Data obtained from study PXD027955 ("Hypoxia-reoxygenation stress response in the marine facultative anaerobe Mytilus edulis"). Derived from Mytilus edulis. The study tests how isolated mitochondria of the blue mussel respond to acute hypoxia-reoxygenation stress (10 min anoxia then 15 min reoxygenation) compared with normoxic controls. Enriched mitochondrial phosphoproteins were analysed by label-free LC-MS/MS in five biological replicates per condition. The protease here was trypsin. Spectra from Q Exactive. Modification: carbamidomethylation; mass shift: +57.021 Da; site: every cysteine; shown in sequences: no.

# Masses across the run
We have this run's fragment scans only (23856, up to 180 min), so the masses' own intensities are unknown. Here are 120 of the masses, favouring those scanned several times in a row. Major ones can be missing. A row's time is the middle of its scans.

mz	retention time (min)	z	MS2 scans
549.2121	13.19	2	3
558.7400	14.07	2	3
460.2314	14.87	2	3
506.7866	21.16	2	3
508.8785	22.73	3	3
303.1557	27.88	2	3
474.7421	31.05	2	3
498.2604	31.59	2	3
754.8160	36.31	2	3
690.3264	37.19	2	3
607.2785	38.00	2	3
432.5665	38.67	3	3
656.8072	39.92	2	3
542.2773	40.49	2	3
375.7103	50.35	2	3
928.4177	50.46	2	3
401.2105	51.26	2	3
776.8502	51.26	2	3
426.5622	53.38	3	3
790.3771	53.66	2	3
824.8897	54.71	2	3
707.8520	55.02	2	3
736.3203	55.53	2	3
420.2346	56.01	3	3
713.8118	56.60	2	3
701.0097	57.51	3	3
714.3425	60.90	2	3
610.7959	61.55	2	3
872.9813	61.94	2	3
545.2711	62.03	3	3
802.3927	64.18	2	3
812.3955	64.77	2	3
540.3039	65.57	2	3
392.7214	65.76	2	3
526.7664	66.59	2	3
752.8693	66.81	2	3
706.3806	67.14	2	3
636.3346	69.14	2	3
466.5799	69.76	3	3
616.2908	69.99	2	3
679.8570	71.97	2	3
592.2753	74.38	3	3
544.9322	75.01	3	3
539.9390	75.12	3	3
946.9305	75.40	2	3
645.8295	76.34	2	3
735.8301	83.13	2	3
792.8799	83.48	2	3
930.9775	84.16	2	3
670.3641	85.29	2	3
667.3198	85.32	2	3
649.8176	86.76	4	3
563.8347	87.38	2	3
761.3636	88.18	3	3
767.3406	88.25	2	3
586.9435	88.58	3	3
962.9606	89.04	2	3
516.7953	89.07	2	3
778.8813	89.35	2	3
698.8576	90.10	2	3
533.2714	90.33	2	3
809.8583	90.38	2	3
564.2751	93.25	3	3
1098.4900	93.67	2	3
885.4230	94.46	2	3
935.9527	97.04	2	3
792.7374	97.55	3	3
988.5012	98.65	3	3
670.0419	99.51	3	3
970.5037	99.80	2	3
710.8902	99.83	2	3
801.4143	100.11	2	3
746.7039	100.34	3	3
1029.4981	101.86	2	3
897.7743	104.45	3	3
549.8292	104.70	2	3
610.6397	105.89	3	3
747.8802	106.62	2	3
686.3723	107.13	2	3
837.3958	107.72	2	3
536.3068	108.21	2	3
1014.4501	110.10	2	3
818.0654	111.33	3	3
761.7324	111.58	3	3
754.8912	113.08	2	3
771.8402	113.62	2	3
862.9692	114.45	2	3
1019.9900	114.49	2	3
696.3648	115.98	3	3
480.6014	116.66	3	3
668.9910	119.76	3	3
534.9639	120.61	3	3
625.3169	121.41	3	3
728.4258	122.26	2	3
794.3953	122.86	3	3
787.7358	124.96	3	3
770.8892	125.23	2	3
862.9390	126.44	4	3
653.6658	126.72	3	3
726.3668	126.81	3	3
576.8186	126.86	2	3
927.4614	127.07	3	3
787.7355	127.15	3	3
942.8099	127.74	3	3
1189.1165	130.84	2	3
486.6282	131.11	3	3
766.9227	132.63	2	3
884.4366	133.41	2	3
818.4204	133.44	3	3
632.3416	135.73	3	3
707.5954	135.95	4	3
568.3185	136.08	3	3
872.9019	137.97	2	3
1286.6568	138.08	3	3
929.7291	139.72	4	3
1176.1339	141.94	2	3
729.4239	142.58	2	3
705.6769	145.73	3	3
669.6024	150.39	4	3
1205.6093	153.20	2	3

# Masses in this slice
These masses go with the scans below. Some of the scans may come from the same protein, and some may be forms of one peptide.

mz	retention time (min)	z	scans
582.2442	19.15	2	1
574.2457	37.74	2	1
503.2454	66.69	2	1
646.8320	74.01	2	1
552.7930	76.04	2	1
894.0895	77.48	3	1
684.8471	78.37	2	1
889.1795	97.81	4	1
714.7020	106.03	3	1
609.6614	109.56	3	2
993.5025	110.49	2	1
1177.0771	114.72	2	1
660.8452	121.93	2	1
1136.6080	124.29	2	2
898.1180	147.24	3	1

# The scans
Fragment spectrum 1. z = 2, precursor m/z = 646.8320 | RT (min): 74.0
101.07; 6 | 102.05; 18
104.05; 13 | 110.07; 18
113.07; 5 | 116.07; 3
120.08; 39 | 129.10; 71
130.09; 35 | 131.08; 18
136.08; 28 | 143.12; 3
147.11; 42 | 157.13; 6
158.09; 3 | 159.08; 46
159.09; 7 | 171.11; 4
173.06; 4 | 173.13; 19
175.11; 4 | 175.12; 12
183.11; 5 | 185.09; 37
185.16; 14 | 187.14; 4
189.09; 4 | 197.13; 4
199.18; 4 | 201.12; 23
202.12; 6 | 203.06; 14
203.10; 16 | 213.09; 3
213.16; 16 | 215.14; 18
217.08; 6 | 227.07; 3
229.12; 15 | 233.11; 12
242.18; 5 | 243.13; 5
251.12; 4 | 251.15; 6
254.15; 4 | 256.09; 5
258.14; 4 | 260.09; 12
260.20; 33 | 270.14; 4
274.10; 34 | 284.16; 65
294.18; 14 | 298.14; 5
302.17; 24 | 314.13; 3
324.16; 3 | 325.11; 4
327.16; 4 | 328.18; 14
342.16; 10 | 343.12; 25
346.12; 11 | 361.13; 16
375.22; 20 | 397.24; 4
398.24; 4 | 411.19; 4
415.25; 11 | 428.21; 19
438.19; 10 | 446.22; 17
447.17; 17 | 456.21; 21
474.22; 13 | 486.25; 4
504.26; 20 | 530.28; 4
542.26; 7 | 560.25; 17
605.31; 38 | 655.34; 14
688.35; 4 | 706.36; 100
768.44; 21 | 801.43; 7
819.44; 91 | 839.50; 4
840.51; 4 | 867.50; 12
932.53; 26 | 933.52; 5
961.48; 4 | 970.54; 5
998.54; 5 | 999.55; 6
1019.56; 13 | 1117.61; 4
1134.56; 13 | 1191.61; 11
Explained peaks: 102.05 [immonium E], 129.10 [y1-H2O], 130.09 [y1-NH3], 131.08 [a2], 147.11 [y1], 159.08 [b2], 173.06 [int. GD], 173.13 [int. SL-CO], 175.11 [int. TT-CO], 183.11 [int. SL-H2O], 185.09 [int. TT-H2O], 187.14 [int. IT-CO], 197.13 [int. IT-H2O], 201.12 [int. SL], 203.06 [int. DS], 203.10 [int. TT], 215.14 [int. IT], 229.12 [int. DL], 242.18 [y2-H2O], 256.09 [b3-H2O], 260.09 [int. GDS], 260.20 [y2], 274.10 [b3], 343.12 [b4-H2O], 346.12 [int. TED], 361.13 [b4], 375.22 [y3], 415.25 [int. SLIT], 446.22 [a5], 447.17 [int. TTED], 456.21 [b5-H2O], 474.22 [b5], 486.25 [y4-H2O], 504.26 [y4], 605.31 [y5], 688.35 [b7], 706.36 [y6], 801.43 [y7-H2O], 819.44 [y7], 932.53 [y8], 1019.56 [y9], 1191.61 [y11]
Match: TGDSLITTEDLK
Match probability: 99%
Protein: Crustacean calcium-binding protein 23,Calcyphosin,Calcyphosin-like protein (MEDL_58998, A0A8S3V0H0)

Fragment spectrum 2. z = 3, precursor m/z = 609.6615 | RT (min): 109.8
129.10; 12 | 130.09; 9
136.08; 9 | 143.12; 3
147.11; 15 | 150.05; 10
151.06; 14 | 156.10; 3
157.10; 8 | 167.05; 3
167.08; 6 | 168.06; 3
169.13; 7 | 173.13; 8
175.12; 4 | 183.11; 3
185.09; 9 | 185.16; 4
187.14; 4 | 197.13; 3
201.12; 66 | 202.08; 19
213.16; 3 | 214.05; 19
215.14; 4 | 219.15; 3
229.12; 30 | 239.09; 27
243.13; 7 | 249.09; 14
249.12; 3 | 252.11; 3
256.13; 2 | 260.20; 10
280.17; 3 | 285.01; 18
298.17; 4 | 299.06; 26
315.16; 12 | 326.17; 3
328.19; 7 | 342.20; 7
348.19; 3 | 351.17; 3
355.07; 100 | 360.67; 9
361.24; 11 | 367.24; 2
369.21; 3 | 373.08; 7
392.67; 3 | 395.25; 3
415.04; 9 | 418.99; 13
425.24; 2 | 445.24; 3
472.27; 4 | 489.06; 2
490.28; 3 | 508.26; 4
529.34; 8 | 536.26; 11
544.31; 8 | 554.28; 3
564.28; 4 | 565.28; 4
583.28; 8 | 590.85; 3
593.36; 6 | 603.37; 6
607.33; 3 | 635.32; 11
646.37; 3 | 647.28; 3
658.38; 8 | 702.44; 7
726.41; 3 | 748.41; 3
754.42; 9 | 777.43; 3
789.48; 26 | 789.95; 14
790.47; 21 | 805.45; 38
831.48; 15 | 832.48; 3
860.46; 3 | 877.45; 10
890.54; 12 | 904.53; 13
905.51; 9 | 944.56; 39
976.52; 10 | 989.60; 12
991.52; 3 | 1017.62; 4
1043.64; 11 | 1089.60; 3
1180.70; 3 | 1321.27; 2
Explained peaks: 129.10 [y1-H2O], 130.09 [y1-NH3], 147.11 [y1], 185.09 [b2-CH4SO], 249.09 [b2], 256.13 [b3-CH4SO], 260.20 [y2], 361.24 [y3], 392.67 [b8²⁺], 472.27 [y4-H2O], 490.28 [y4], 583.28 [b7-CH4SO], 590.85 [y10²⁺], 603.37 [y5], 647.28 [b7], 702.44 [y6], 754.42 [y14²⁺], 789.95 [y15²⁺], 831.48 [y7], 944.56 [y8], 1043.64 [y9], 1180.70 [y10]
Match: TM[Oxidation]AGGVNHVIEVLETIK
Match probability: 99%
Protein: PrlC (MEDL_62017, A0A8S3UXM1)
Probably mixed in: DIVTPVTFVVK/2 at m/z 609.36, with 229.12 [b2], 328.19 [b3], 593.36 [y5], 789.48 [y7], 890.54 [y8], 989.60 [y9]

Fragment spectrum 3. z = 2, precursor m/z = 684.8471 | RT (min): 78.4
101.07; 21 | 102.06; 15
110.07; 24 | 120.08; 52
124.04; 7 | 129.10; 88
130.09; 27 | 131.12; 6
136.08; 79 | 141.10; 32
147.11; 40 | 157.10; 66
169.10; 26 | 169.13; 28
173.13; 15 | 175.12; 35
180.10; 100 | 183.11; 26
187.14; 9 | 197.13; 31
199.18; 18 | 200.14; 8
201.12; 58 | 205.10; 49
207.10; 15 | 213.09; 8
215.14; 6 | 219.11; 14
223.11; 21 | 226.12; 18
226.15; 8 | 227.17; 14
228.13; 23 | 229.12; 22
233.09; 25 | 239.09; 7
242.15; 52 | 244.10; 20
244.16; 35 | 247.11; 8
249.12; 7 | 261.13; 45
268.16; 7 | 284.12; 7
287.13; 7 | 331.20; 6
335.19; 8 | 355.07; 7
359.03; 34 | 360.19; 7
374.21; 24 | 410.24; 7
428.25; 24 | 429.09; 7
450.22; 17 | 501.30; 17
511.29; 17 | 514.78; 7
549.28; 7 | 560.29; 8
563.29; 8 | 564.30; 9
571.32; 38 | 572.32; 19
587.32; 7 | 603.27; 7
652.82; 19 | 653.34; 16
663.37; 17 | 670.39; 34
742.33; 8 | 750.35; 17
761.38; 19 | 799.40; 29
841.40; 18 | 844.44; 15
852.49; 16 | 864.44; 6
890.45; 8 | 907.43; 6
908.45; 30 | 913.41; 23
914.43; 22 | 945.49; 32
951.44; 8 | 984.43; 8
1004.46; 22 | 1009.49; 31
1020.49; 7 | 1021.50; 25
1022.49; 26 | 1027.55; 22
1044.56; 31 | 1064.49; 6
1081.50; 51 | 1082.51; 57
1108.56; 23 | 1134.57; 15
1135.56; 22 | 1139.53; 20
Explained peaks: 120.08 [immonium F], 129.10 [y1-H2O], 130.09 [y1-NH3], 147.11 [y1], 197.13 [b2-CH4SO], 226.15 [y2-H2O], 244.16 [y2], 261.13 [b2], 331.20 [y3], 360.19 [b3], 410.24 [y4-H2O], 428.25 [y4], 511.29 [y5-CH4SO], 761.38 [y7], 890.45 [y8-H2O], 908.45 [y8], 945.49 [y9-CH4SO], 1009.49 [y9], 1020.49 [b9-H2O], 1044.56 [y10-CH4SO], 1108.56 [y10]
Match: IM[Oxidation]VTFSVM[Oxidation]PSPK
Match probability: 99%
Protein: Tubulin beta chain (MEDL_33611, A0A8S3SIJ5)

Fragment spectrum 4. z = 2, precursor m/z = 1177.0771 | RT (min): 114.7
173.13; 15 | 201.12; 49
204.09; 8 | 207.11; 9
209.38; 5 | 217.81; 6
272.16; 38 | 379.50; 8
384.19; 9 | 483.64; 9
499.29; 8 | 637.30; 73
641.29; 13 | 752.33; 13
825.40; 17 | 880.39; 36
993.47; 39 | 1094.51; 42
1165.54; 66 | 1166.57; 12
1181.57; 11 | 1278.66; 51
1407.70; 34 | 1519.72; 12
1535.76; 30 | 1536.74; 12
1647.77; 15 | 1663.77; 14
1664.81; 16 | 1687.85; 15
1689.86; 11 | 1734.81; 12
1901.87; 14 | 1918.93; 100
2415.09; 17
Explained peaks: 173.13 [a2], 201.12 [b2], 272.16 [b3], 384.19 [int. PSAQ], 637.30 [y5], 752.33 [y6], 880.39 [y7], 993.47 [y8], 1094.51 [y9], 1165.54 [y10], 1278.66 [y11], 1407.70 [y12], 1535.76 [y13], 1734.81 [y15], 1901.87 [y17-NH3], 1918.93 [y17]
Match: TVAYPSAQQELATLQDYANNR
Match probability: 99%
Protein: PrlC (MEDL_62017, A0A8S3UXM1)

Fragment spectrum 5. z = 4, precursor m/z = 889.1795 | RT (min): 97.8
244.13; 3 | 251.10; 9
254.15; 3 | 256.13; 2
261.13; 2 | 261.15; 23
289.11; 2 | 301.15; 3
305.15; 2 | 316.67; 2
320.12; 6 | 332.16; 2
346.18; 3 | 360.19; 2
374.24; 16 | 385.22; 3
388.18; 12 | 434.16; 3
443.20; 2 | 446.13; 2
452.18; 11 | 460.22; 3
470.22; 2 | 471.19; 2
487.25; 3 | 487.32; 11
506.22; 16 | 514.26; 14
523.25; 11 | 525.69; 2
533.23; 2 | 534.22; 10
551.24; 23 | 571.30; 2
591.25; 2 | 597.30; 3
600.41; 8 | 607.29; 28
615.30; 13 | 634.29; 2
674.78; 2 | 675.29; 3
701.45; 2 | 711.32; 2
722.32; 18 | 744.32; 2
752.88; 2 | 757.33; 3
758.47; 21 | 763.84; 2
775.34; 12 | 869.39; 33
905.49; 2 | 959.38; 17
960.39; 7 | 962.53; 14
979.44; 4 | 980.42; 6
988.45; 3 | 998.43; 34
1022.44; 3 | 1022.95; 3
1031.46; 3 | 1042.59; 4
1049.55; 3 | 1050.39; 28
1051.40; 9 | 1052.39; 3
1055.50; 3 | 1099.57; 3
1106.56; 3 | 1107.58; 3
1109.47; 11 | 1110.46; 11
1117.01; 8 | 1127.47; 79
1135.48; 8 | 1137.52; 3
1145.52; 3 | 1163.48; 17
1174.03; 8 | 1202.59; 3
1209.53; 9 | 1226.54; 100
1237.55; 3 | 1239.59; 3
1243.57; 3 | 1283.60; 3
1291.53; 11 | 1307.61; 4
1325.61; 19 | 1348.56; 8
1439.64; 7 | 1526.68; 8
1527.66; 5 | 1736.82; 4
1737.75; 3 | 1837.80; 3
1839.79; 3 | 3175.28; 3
Explained peaks: 244.13 [y2-NH3], 261.15 [y2], 374.24 [y3], 385.22 [b3], 388.18 [b6²⁺], 487.32 [y4], 514.26 [b4], 525.69 [b8²⁺], 597.30 [b5-H2O], 600.41 [y5], 615.30 [b5], 674.78 [b11²⁺], 675.29 [b11²⁺ iso1], 701.45 [y6], 757.33 [b6-H2O], 758.47 [y7], 775.34 [b6], 869.39 [b14²⁺], 905.49 [y8], 962.53 [y9], 979.44 [b16-H2O²⁺], 988.45 [b16²⁺], 1022.95 [b17-H2O²⁺], 1042.59 [y11-CH4SO], 1049.55 [y10], 1050.39 [b8], 1117.01 [b19²⁺], 1135.48 [a9], 1145.52 [b20²⁺], 1163.48 [b9], 1174.03 [b21²⁺], 1291.53 [b10], 1348.56 [b11], 1737.75 [b14]
Match: REVETCDCLQGFQ[Deamidated]LTHSLGGGTGSGM[Oxidation]GTLLINK
Match probability: 45%
Could also be: REVETCDCLQGFQLTHSLGGGTGSGM[Oxidation]GTLLINK at M+1 (40%)
Deamidation and a 13C precursor both add about 1 Da.
Protein: Tubulin beta chain (MEDL_33611, A0A8S3SIJ5)

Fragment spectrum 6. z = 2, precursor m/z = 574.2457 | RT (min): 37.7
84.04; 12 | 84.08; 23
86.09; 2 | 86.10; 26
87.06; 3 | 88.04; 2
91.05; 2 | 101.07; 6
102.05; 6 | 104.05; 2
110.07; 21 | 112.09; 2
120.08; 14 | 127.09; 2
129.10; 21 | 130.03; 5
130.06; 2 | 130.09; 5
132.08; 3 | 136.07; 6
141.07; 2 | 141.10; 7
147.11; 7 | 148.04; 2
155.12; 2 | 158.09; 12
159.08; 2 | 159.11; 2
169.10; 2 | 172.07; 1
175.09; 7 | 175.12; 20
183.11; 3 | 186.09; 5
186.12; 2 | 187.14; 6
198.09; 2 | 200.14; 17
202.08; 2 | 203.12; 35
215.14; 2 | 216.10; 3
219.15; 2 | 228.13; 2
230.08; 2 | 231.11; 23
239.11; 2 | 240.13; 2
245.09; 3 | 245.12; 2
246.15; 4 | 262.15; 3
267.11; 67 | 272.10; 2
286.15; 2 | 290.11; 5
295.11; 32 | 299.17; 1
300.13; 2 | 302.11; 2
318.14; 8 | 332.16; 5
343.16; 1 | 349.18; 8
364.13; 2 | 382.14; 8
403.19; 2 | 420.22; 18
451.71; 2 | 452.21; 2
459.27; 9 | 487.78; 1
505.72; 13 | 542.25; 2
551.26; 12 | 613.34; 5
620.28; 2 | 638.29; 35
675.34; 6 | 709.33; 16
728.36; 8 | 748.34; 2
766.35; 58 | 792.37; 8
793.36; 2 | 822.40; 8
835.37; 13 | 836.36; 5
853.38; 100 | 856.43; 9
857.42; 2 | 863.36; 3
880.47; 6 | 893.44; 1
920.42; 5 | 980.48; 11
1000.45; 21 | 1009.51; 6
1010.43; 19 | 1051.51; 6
Explained peaks: 104.05 [immonium M], 112.09 [immonium R-NH3], 120.08 [immonium F], 141.07 [int. AS-H2O], 159.08 [int. AS], 175.12 [y1], 198.09 [int. SGA-H2O], 216.10 [int. SGA], 231.11 [b2-CH4SO], 245.12 [y2-NH3], 262.15 [y2], 267.11 [a2], 272.10 [int. ASM-H2O], 290.11 [int. ASM], 295.11 [b2], 318.14 [b3-CH4SO], 332.16 [y3-NH3], 349.18 [y3], 364.13 [b3-H2O], 382.14 [b3], 403.19 [y4-NH3], 420.22 [y4], 542.25 [parent-CH4SO²⁺], 551.26 [y5], 620.28 [y6-H2O], 638.29 [y6], 709.33 [y7], 748.34 [y8-H2O], 766.35 [y8], 835.37 [y9-H2O], 853.38 [y9], 1000.45 [y10]
Match: M[Oxidation]FSGASMASSR
Match probability: 99%
Protein: Protein HID1,Mitochondrial dicarboxylate carrier,Mitochondrial dicarboxylate transporter (MEDL_43904, A0A8S3TBQ1)

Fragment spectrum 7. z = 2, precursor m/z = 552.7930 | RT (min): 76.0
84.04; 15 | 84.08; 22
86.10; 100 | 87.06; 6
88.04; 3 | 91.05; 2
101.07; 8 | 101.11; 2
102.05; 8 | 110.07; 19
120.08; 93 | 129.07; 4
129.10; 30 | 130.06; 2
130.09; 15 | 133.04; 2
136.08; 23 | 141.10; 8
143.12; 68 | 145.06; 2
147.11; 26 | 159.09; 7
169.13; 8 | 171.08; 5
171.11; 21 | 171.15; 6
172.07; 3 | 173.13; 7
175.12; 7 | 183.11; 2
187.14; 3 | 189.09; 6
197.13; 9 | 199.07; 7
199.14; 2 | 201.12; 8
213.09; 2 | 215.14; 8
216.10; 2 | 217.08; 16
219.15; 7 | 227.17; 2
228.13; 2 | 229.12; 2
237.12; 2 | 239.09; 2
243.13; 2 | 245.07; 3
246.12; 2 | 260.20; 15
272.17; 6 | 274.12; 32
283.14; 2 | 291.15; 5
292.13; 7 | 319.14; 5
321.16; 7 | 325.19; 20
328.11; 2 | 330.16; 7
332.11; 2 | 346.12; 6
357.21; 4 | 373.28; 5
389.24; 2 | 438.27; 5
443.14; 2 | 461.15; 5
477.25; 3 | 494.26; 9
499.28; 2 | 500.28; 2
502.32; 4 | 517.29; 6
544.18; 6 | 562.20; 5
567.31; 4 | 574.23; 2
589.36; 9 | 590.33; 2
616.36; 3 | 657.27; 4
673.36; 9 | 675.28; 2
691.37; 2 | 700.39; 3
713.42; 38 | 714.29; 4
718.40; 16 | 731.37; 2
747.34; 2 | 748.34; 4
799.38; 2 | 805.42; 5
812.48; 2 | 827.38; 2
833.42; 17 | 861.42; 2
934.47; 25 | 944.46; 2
Explained peaks: 84.04 [immonium E-H2O], 84.08 [immonium K-NH3], 86.10 [immonium L/I], 88.04 [immonium D], 101.11 [immonium K], 102.05 [immonium E], 129.10 [y1-H2O], 130.09 [y1-NH3], 143.12 [a2], 147.11 [y1], 171.11 [b2], 260.20 [y2], 328.11 [int. TDE-H2O], 330.16 [int. LTD], 332.11 [int. DES], 346.12 [int. TDE], 373.28 [y3], 461.15 [int. DESE], 502.32 [y4], 589.36 [y5], 700.39 [y6-H2O], 714.29 [b7-H2O], 718.40 [y6], 827.38 [b8-H2O], 833.42 [y7], 934.47 [y8]
Match: GLTDESEILK
Match probability: 99%
Protein: Protein HID1,Mitochondrial dicarboxylate carrier,Mitochondrial dicarboxylate transporter (MEDL_43904, A0A8S3TBQ1)

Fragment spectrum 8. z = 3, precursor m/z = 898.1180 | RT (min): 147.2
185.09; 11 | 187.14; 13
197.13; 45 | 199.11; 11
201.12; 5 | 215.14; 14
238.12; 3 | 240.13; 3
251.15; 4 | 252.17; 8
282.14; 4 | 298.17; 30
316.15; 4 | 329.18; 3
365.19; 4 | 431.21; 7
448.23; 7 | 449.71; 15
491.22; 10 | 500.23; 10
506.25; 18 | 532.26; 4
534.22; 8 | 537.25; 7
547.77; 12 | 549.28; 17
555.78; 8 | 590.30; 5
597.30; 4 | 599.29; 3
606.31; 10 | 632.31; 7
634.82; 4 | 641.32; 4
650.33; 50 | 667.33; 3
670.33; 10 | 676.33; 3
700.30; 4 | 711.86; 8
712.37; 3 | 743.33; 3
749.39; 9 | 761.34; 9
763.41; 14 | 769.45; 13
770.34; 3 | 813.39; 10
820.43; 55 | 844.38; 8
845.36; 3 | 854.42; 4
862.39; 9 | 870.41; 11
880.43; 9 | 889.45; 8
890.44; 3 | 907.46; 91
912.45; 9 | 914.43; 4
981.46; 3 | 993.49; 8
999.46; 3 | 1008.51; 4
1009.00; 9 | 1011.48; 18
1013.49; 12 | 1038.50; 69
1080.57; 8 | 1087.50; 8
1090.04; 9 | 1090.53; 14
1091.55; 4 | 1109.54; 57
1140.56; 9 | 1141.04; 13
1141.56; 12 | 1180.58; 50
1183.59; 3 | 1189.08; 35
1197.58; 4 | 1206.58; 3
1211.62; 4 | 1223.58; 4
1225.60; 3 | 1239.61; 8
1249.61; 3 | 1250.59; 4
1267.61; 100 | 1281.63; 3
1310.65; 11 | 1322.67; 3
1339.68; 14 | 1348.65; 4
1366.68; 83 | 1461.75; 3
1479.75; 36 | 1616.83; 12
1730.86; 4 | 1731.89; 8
Explained peaks: 187.14 [a2], 197.13 [b2-H2O], 199.11 [int. TP], 215.14 [b2], 251.15 [int. HI], 298.17 [b3-H2O], 329.18 [int. VSAA], 365.19 [int. LNH], 431.21 [y3-NH3], 448.23 [y3], 532.26 [y4-NH3], 534.22 [int. PTYGD], 549.28 [y4], 632.31 [y5-H2O], 650.33 [y5], 763.41 [y6], 820.43 [y7], 889.45 [y8-H2O], 890.44 [y8-NH3], 907.46 [y8], 1008.51 [y19²⁺], 1013.49 [b20-NH3²⁺], 1038.50 [y9], 1090.04 [y20²⁺], 1090.53 [y20²⁺ iso1], 1109.54 [y10], 1140.56 [y21²⁺], 1180.58 [y11], 1189.08 [y22²⁺], 1239.61 [y23²⁺], 1249.61 [y12-H2O], 1250.59 [y12-NH3], 1267.61 [y12], 1281.63 [y24-NH3²⁺], 1366.68 [y13], 1461.75 [y14-H2O], 1479.75 [y14], 1616.83 [y15], 1730.86 [y16]
Match: LTTPTYGDLNHIVSAAMSGITTCLR
Match probability: 50%
Could also be: LTTPTYGDLNHLVSAAMSGITTCLR (50%)
I/L variants: identical fragment masses.
Protein: Tubulin beta chain (MEDL_33611, A0A8S3SIJ5)

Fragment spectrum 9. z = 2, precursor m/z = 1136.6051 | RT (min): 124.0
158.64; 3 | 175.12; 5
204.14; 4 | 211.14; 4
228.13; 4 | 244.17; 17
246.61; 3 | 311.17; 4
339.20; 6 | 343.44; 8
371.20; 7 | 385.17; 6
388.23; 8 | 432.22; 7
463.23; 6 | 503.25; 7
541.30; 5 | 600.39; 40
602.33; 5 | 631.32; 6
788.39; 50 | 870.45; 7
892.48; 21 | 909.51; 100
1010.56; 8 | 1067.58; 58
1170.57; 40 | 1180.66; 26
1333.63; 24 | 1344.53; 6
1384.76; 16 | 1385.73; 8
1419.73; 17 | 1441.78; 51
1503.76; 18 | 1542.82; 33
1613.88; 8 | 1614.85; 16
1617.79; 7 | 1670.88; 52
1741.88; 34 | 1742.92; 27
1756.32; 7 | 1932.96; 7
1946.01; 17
Explained peaks: 175.12 [y1], 228.13 [int. GVA], 388.23 [y3], 600.39 [y5], 602.33 [b7], 870.45 [b11-H2O], 892.48 [y8-NH3], 909.51 [y8], 1010.56 [y9], 1067.58 [y10], 1180.66 [y11], 1384.76 [y13], 1441.78 [y14], 1542.82 [y15], 1613.88 [y16], 1670.88 [y17], 1946.01 [y20]
Match: VGVAGFAGATGGFIGTPPDLVNVR
Match probability: 99%
Protein: Protein HID1,Mitochondrial dicarboxylate carrier,Mitochondrial dicarboxylate transporter (MEDL_43904, A0A8S3TBQ1)

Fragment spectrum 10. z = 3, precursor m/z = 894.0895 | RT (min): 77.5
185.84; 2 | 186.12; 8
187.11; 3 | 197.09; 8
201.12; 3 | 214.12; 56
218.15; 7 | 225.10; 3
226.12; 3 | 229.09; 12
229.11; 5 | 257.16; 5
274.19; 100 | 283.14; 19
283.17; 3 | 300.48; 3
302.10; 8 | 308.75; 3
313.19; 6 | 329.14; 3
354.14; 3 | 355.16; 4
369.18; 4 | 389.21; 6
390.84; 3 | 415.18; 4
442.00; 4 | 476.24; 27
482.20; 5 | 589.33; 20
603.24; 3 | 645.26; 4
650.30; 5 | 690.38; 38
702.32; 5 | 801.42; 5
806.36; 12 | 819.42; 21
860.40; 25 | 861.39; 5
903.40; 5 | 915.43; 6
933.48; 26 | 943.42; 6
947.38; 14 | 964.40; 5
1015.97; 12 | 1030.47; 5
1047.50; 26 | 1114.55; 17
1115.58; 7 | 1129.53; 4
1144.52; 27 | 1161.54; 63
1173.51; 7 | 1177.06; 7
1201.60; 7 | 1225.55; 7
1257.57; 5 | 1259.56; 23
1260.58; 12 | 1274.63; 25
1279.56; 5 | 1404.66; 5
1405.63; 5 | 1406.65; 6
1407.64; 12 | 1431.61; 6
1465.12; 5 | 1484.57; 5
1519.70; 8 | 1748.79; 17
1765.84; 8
Explained peaks: 186.12 [a2], 187.11 [int. VS], 197.09 [b2-NH3], 201.12 [int. IS], 214.12 [b2], 225.10 [int. HS], 229.09 [int. NN], 257.16 [y2-NH3], 274.19 [y2], 313.19 [b3], 354.14 [int. HSE], 389.21 [y3], 476.24 [y4], 482.20 [int. HSEQ], 589.33 [y5], 690.38 [y6], 819.42 [y7], 915.43 [b8], 943.42 [y16-NH3²⁺], 1030.47 [y9-NH3], 1047.50 [y9], 1144.52 [y10-NH3], 1161.54 [y10], 1225.55 [y21-NH3²⁺], 1259.56 [b11], 1274.63 [y11], 1404.66 [y12-NH3], 1519.70 [b13], 1748.79 [y15-NH3], 1765.84 [y15]
Match: VNVSSQYHSEQFLNNNETISDVR
Match probability: 99%
Protein: PrlC (MEDL_62017, A0A8S3UXM1)

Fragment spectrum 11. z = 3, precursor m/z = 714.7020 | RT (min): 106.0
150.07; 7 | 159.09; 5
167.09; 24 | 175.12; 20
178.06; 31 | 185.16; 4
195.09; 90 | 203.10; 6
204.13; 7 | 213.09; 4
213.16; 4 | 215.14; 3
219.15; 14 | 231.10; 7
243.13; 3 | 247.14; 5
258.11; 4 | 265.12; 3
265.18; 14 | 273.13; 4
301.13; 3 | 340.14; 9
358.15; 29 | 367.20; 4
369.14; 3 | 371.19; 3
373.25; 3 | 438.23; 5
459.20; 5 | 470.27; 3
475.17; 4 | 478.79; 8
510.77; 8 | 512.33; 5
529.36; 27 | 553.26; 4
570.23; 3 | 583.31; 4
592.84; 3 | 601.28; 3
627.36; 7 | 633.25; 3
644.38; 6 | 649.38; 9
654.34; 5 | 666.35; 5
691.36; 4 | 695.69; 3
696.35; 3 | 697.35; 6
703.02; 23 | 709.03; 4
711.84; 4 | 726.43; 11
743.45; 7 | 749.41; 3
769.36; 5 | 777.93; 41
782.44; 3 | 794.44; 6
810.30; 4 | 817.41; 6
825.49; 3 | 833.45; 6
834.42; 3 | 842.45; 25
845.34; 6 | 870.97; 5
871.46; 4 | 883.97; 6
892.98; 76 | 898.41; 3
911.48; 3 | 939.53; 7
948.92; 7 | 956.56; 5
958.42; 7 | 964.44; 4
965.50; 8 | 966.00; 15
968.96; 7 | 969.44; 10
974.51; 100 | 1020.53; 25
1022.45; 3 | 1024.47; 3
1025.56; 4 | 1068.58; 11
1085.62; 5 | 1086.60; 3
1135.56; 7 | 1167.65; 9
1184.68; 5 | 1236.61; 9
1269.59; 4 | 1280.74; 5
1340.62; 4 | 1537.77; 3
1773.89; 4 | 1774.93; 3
Explained peaks: 167.09 [a2], 175.12 [y1], 185.16 [int. LV-CO], 195.09 [b2], 203.10 [int. TE-CO], 213.09 [int. TE-H2O], 213.16 [int. LV], 215.14 [int. EL-CO], 231.10 [int. TE], 243.13 [int. EL], 258.11 [int. EGA], 265.12 [int. YT], 265.18 [y4²⁺], 273.13 [int. HY-CO], 301.13 [int. HY], 340.14 [b3-H2O], 358.15 [b3], 371.19 [int. GAEL], 459.20 [b4], 478.79 [y8²⁺], 512.33 [y4-NH3], 529.36 [y4], 570.23 [b5-H2O], 592.84 [y10²⁺], 627.36 [y5-NH3], 644.38 [y5], 649.38 [y11²⁺], 695.69 [y18³⁺], 709.03 [parent-NH3³⁺], 726.43 [y6-NH3], 743.45 [y6], 777.93 [y14²⁺], 825.49 [y7-NH3], 833.45 [y15-H2O²⁺], 842.45 [y15²⁺], 845.34 [b8], 883.97 [y16-H2O²⁺], 892.98 [y16²⁺], 939.53 [y8-NH3], 956.56 [y8], 958.42 [b9], 965.50 [y17-H2O²⁺], 966.00 [y17-NH3²⁺], 974.51 [y17²⁺], 1068.58 [y9-NH3], 1167.65 [y10-NH3], 1184.68 [y10], 1280.74 [y11-NH3]
Match: GHYTEGAELVENVVDVVRR
Match probability: 99%
Protein: Tubulin beta chain (MEDL_33611, A0A8S3SIJ5)
Probably mixed in: VFTEEDWTDPEKLDAYGK/3 at m/z 715.00, with 204.13 [y2], 247.14 [b2], 367.20 [y3], 438.23 [y4], 553.26 [y5], 666.35 [y6], 794.44 [y7], 1020.53 [y9], 1135.56 [y10], 1236.61 [y11]

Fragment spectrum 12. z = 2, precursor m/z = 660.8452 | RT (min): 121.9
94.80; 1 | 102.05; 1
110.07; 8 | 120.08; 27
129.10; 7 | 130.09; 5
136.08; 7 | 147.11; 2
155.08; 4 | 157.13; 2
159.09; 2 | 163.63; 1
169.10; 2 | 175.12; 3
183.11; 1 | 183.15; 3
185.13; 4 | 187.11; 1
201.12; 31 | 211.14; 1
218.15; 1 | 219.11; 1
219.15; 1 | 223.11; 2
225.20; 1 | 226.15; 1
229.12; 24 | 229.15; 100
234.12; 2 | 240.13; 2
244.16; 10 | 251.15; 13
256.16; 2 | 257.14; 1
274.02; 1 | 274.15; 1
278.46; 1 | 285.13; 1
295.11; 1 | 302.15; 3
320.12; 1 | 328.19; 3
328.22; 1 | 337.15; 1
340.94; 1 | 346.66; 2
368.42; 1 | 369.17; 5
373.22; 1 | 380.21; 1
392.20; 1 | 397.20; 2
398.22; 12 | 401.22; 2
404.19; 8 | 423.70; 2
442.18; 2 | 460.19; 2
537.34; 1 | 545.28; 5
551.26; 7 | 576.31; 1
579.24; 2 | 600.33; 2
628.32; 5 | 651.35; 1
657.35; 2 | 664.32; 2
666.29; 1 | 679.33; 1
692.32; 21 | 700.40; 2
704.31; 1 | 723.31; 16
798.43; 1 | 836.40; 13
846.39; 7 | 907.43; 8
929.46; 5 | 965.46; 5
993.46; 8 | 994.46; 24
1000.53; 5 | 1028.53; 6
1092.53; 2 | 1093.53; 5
Explained peaks: 110.07 [immonium H], 120.08 [immonium F], 155.08 [int. PG], 211.14 [y2-H2O], 229.15 [y2], 251.15 [b2], 285.13 [int. HF], 295.11 [int. FM[Oxidation]], 302.15 [int. PGF], 328.22 [y3], 346.66 [b5²⁺], 380.21 [b3-H2O], 398.22 [b3], 401.22 [int. PGFV], 423.70 [b7²⁺], 442.18 [int. FFM[Oxidation]], 545.28 [b4], 579.24 [int. HFFM[Oxidation]], 628.32 [b5-CH4SO], 664.32 [a5], 692.32 [b5], 846.39 [b7], 929.46 [b8-CH4SO], 965.46 [a8], 993.46 [b8], 1028.53 [b9-CH4SO], 1092.53 [b9]
Match: LHFFM[Oxidation]PGFVPL
Match probability: 99%
Protein: Tubulin beta chain (MEDL_33611, A0A8S3SIJ5)

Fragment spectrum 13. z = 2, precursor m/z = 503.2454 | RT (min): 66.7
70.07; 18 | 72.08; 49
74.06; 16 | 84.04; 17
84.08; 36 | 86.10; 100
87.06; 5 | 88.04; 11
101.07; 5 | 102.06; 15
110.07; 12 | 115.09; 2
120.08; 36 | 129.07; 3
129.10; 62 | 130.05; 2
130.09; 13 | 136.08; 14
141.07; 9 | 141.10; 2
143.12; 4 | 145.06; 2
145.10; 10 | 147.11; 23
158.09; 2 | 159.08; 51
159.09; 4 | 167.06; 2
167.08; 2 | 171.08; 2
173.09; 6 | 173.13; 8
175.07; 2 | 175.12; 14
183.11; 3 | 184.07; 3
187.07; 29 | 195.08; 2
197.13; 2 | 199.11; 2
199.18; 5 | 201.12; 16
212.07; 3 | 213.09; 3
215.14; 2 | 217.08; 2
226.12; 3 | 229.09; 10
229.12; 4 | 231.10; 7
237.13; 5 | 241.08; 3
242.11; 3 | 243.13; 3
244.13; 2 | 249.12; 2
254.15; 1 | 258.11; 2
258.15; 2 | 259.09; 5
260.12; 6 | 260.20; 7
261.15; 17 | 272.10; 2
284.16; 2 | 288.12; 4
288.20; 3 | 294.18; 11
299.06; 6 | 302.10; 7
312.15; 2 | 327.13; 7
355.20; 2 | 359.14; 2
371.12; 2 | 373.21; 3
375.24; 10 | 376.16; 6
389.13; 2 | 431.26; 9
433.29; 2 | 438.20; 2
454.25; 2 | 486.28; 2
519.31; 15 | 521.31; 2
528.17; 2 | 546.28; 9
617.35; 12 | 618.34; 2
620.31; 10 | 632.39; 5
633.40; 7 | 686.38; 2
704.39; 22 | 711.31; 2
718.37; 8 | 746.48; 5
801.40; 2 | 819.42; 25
Explained peaks: 84.04 [immonium E-H2O], 86.10 [immonium L/I], 88.04 [a1], 102.06 [immonium E], 158.09 [y1-NH3], 159.08 [a2], 175.12 [y1], 187.07 [b2], 244.13 [y4-NH3²⁺], 288.20 [y2], 302.10 [b3], 371.12 [b4-H2O], 375.24 [y3], 389.13 [b4], 617.35 [y5], 686.38 [y6-H2O], 704.39 [y6], 801.40 [y7-H2O], 819.42 [y7]
Match: DADSLESLR
Match probability: 99%
Protein: ZW10 (MEDL_68820, A0A8S3VM84)

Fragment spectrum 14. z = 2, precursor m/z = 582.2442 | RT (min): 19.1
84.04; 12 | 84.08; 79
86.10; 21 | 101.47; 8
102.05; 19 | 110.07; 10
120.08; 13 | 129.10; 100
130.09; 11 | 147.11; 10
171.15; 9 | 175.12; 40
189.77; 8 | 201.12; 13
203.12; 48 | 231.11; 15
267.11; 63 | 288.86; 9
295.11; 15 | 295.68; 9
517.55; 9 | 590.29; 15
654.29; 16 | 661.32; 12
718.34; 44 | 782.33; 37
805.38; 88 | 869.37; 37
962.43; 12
Against scan 6, this peptide measures about 16.00 Da heavier. The peaks in common include that scan's b2 and y1. Moved by the same mass: scan 6's y6 to 654.29, y8 to 782.33, y9 to 869.37.
Explained peaks: 120.08 [immonium F], 175.12 [y1], 231.11 [b2-CH4SO], 267.11 [a2], 295.11 [b2], 590.29 [y6-CH4SO], 654.29 [y6], 661.32 [y7-CH4SO], 718.34 [y8-CH4SO], 782.33 [y8], 805.38 [y9-CH4SO], 869.37 [y9]
Match: M[Oxidation]FSGASM[Oxidation]ASSR
Match probability: 90%
Protein: Protein HID1,Mitochondrial dicarboxylate carrier,Mitochondrial dicarboxylate transporter (MEDL_43904, A0A8S3TBQ1)

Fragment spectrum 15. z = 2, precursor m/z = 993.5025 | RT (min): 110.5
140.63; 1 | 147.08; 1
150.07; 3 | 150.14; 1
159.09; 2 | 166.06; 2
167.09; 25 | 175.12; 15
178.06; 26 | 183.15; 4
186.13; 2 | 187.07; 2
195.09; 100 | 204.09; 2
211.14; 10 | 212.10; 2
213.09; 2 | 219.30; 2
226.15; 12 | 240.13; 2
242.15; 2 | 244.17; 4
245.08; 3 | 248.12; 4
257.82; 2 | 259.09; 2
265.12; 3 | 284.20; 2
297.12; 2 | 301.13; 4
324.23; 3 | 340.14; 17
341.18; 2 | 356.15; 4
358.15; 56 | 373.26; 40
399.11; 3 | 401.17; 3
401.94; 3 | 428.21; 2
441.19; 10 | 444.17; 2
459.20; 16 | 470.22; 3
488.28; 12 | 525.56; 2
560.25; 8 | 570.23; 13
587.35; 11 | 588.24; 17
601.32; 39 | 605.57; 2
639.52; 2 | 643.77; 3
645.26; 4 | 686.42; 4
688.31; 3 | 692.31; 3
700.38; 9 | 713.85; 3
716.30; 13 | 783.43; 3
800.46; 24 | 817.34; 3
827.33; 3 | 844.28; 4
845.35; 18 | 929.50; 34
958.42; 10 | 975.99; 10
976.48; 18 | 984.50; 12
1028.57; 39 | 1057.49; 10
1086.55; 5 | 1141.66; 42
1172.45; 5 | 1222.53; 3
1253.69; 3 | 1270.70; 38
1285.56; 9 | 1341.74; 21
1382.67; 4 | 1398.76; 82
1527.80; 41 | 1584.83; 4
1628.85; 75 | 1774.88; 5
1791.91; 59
Against scan 11, the neutral mass is about 156.09 Da lighter. The peaks in common include that scan's b2, b3, b4, b9 and y1. Moved by the same mass: that scan's y4 to 373.26 (y3 here), y5 to 488.28 (y4 here), y6 to 587.35 (y5 here), y8 to 800.46 (y7 here), y10 to 1028.57 (y9 here).
Explained peaks: 167.09 [a2], 175.12 [y1], 187.07 [int. EG], 195.09 [b2], 265.12 [int. YT], 301.13 [int. HY], 340.14 [b3-H2O], 358.15 [b3], 373.26 [y3], 428.21 [int. NVVD], 441.19 [b4-H2O], 459.20 [b4], 488.28 [y4], 560.25 [a5], 570.23 [b5-H2O], 587.35 [y5], 588.24 [b5], 645.26 [b6], 686.42 [y6], 688.31 [a7], 716.30 [b7], 783.43 [y7-NH3], 800.46 [y7], 827.33 [b8-H2O], 929.50 [y8], 958.42 [b9], 984.50 [parent-H2O²⁺], 1028.57 [y9], 1057.49 [b10], 1141.66 [y10], 1270.70 [y11], 1341.74 [y12], 1398.76 [y13], 1527.80 [y14], 1628.85 [y15], 1774.88 [y16-NH3], 1791.91 [y16]
Match: GHYTEGAELVENVVDVVR
Match probability: 99%
Protein: Tubulin beta chain (MEDL_33611, A0A8S3SIJ5)

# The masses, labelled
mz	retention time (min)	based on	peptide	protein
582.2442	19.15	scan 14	M[Oxidation]FSGASM[Oxidation]ASSR	Protein HID1,Mitochondrial dicarboxylate carrier,Mitochondrial dicarboxylate transporter (A0A8S3TBQ1)
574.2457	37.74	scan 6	M[Oxidation]FSGASMASSR	Protein HID1,Mitochondrial dicarboxylate carrier,Mitochondrial dicarboxylate transporter (A0A8S3TBQ1)
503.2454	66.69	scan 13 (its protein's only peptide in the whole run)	DADSLESLR	ZW10 (A0A8S3VM84) (rests on one peptide)
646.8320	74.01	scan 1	TGDSLITTEDLK	Crustacean calcium-binding protein 23,Calcyphosin,Calcyphosin-like protein (A0A8S3V0H0)
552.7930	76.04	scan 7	GLTDESEILK	Protein HID1,Mitochondrial dicarboxylate carrier,Mitochondrial dicarboxylate transporter (A0A8S3TBQ1)
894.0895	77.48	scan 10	VNVSSQYHSEQFLNNNETISDVR	PrlC (A0A8S3UXM1)
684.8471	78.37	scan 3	IM[Oxidation]VTFSVM[Oxidation]PSPK	Tubulin beta chain (A0A8S3SIJ5)
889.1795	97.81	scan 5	REVETCDCLQGFQ[Deamidated]LTHSLGGGTGSGM[Oxidation]GTLLINK (uncertain)	Tubulin beta chain (A0A8S3SIJ5)
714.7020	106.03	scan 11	GHYTEGAELVENVVDVVRR	Tubulin beta chain (A0A8S3SIJ5)
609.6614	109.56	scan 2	TM[Oxidation]AGGVNHVIEVLETIK	PrlC (A0A8S3UXM1)
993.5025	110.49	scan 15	GHYTEGAELVENVVDVVR	Tubulin beta chain (A0A8S3SIJ5)
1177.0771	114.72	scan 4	TVAYPSAQQELATLQDYANNR	PrlC (A0A8S3UXM1)
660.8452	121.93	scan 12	LHFFM[Oxidation]PGFVPL	Tubulin beta chain (A0A8S3SIJ5)
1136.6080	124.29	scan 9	VGVAGFAGATGGFIGTPPDLVNVR	Protein HID1,Mitochondrial dicarboxylate carrier,Mitochondrial dicarboxylate transporter (A0A8S3TBQ1)
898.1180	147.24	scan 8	LTTPTYGDLNHIVSAAMSGITTCLR (I or L uncertain)	Tubulin beta chain (A0A8S3SIJ5)

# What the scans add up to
- Scans 2, 4 and 10: 3 peptides of PrlC (MEDL_62017, A0A8S3UXM1). These scans cover residues 155-177 and 200-237 of its 262 residues.
- Scans 3, 5, 8, 11, 12 and 15: 6 peptides of Tubulin beta chain (MEDL_33611, A0A8S3SIJ5). These scans cover residues 104-154, 163-174, 217-241 and 263-273 of its 446 residues.
- Scans 6, 7, 9 and 14: 3 peptides of Protein HID1,Mitochondrial dicarboxylate carrier,Mitochondrial dicarboxylate transporter (MEDL_43904, A0A8S3TBQ1). These scans cover residues 104-127, 161-171 and 1012-1021 of its 1084 residues.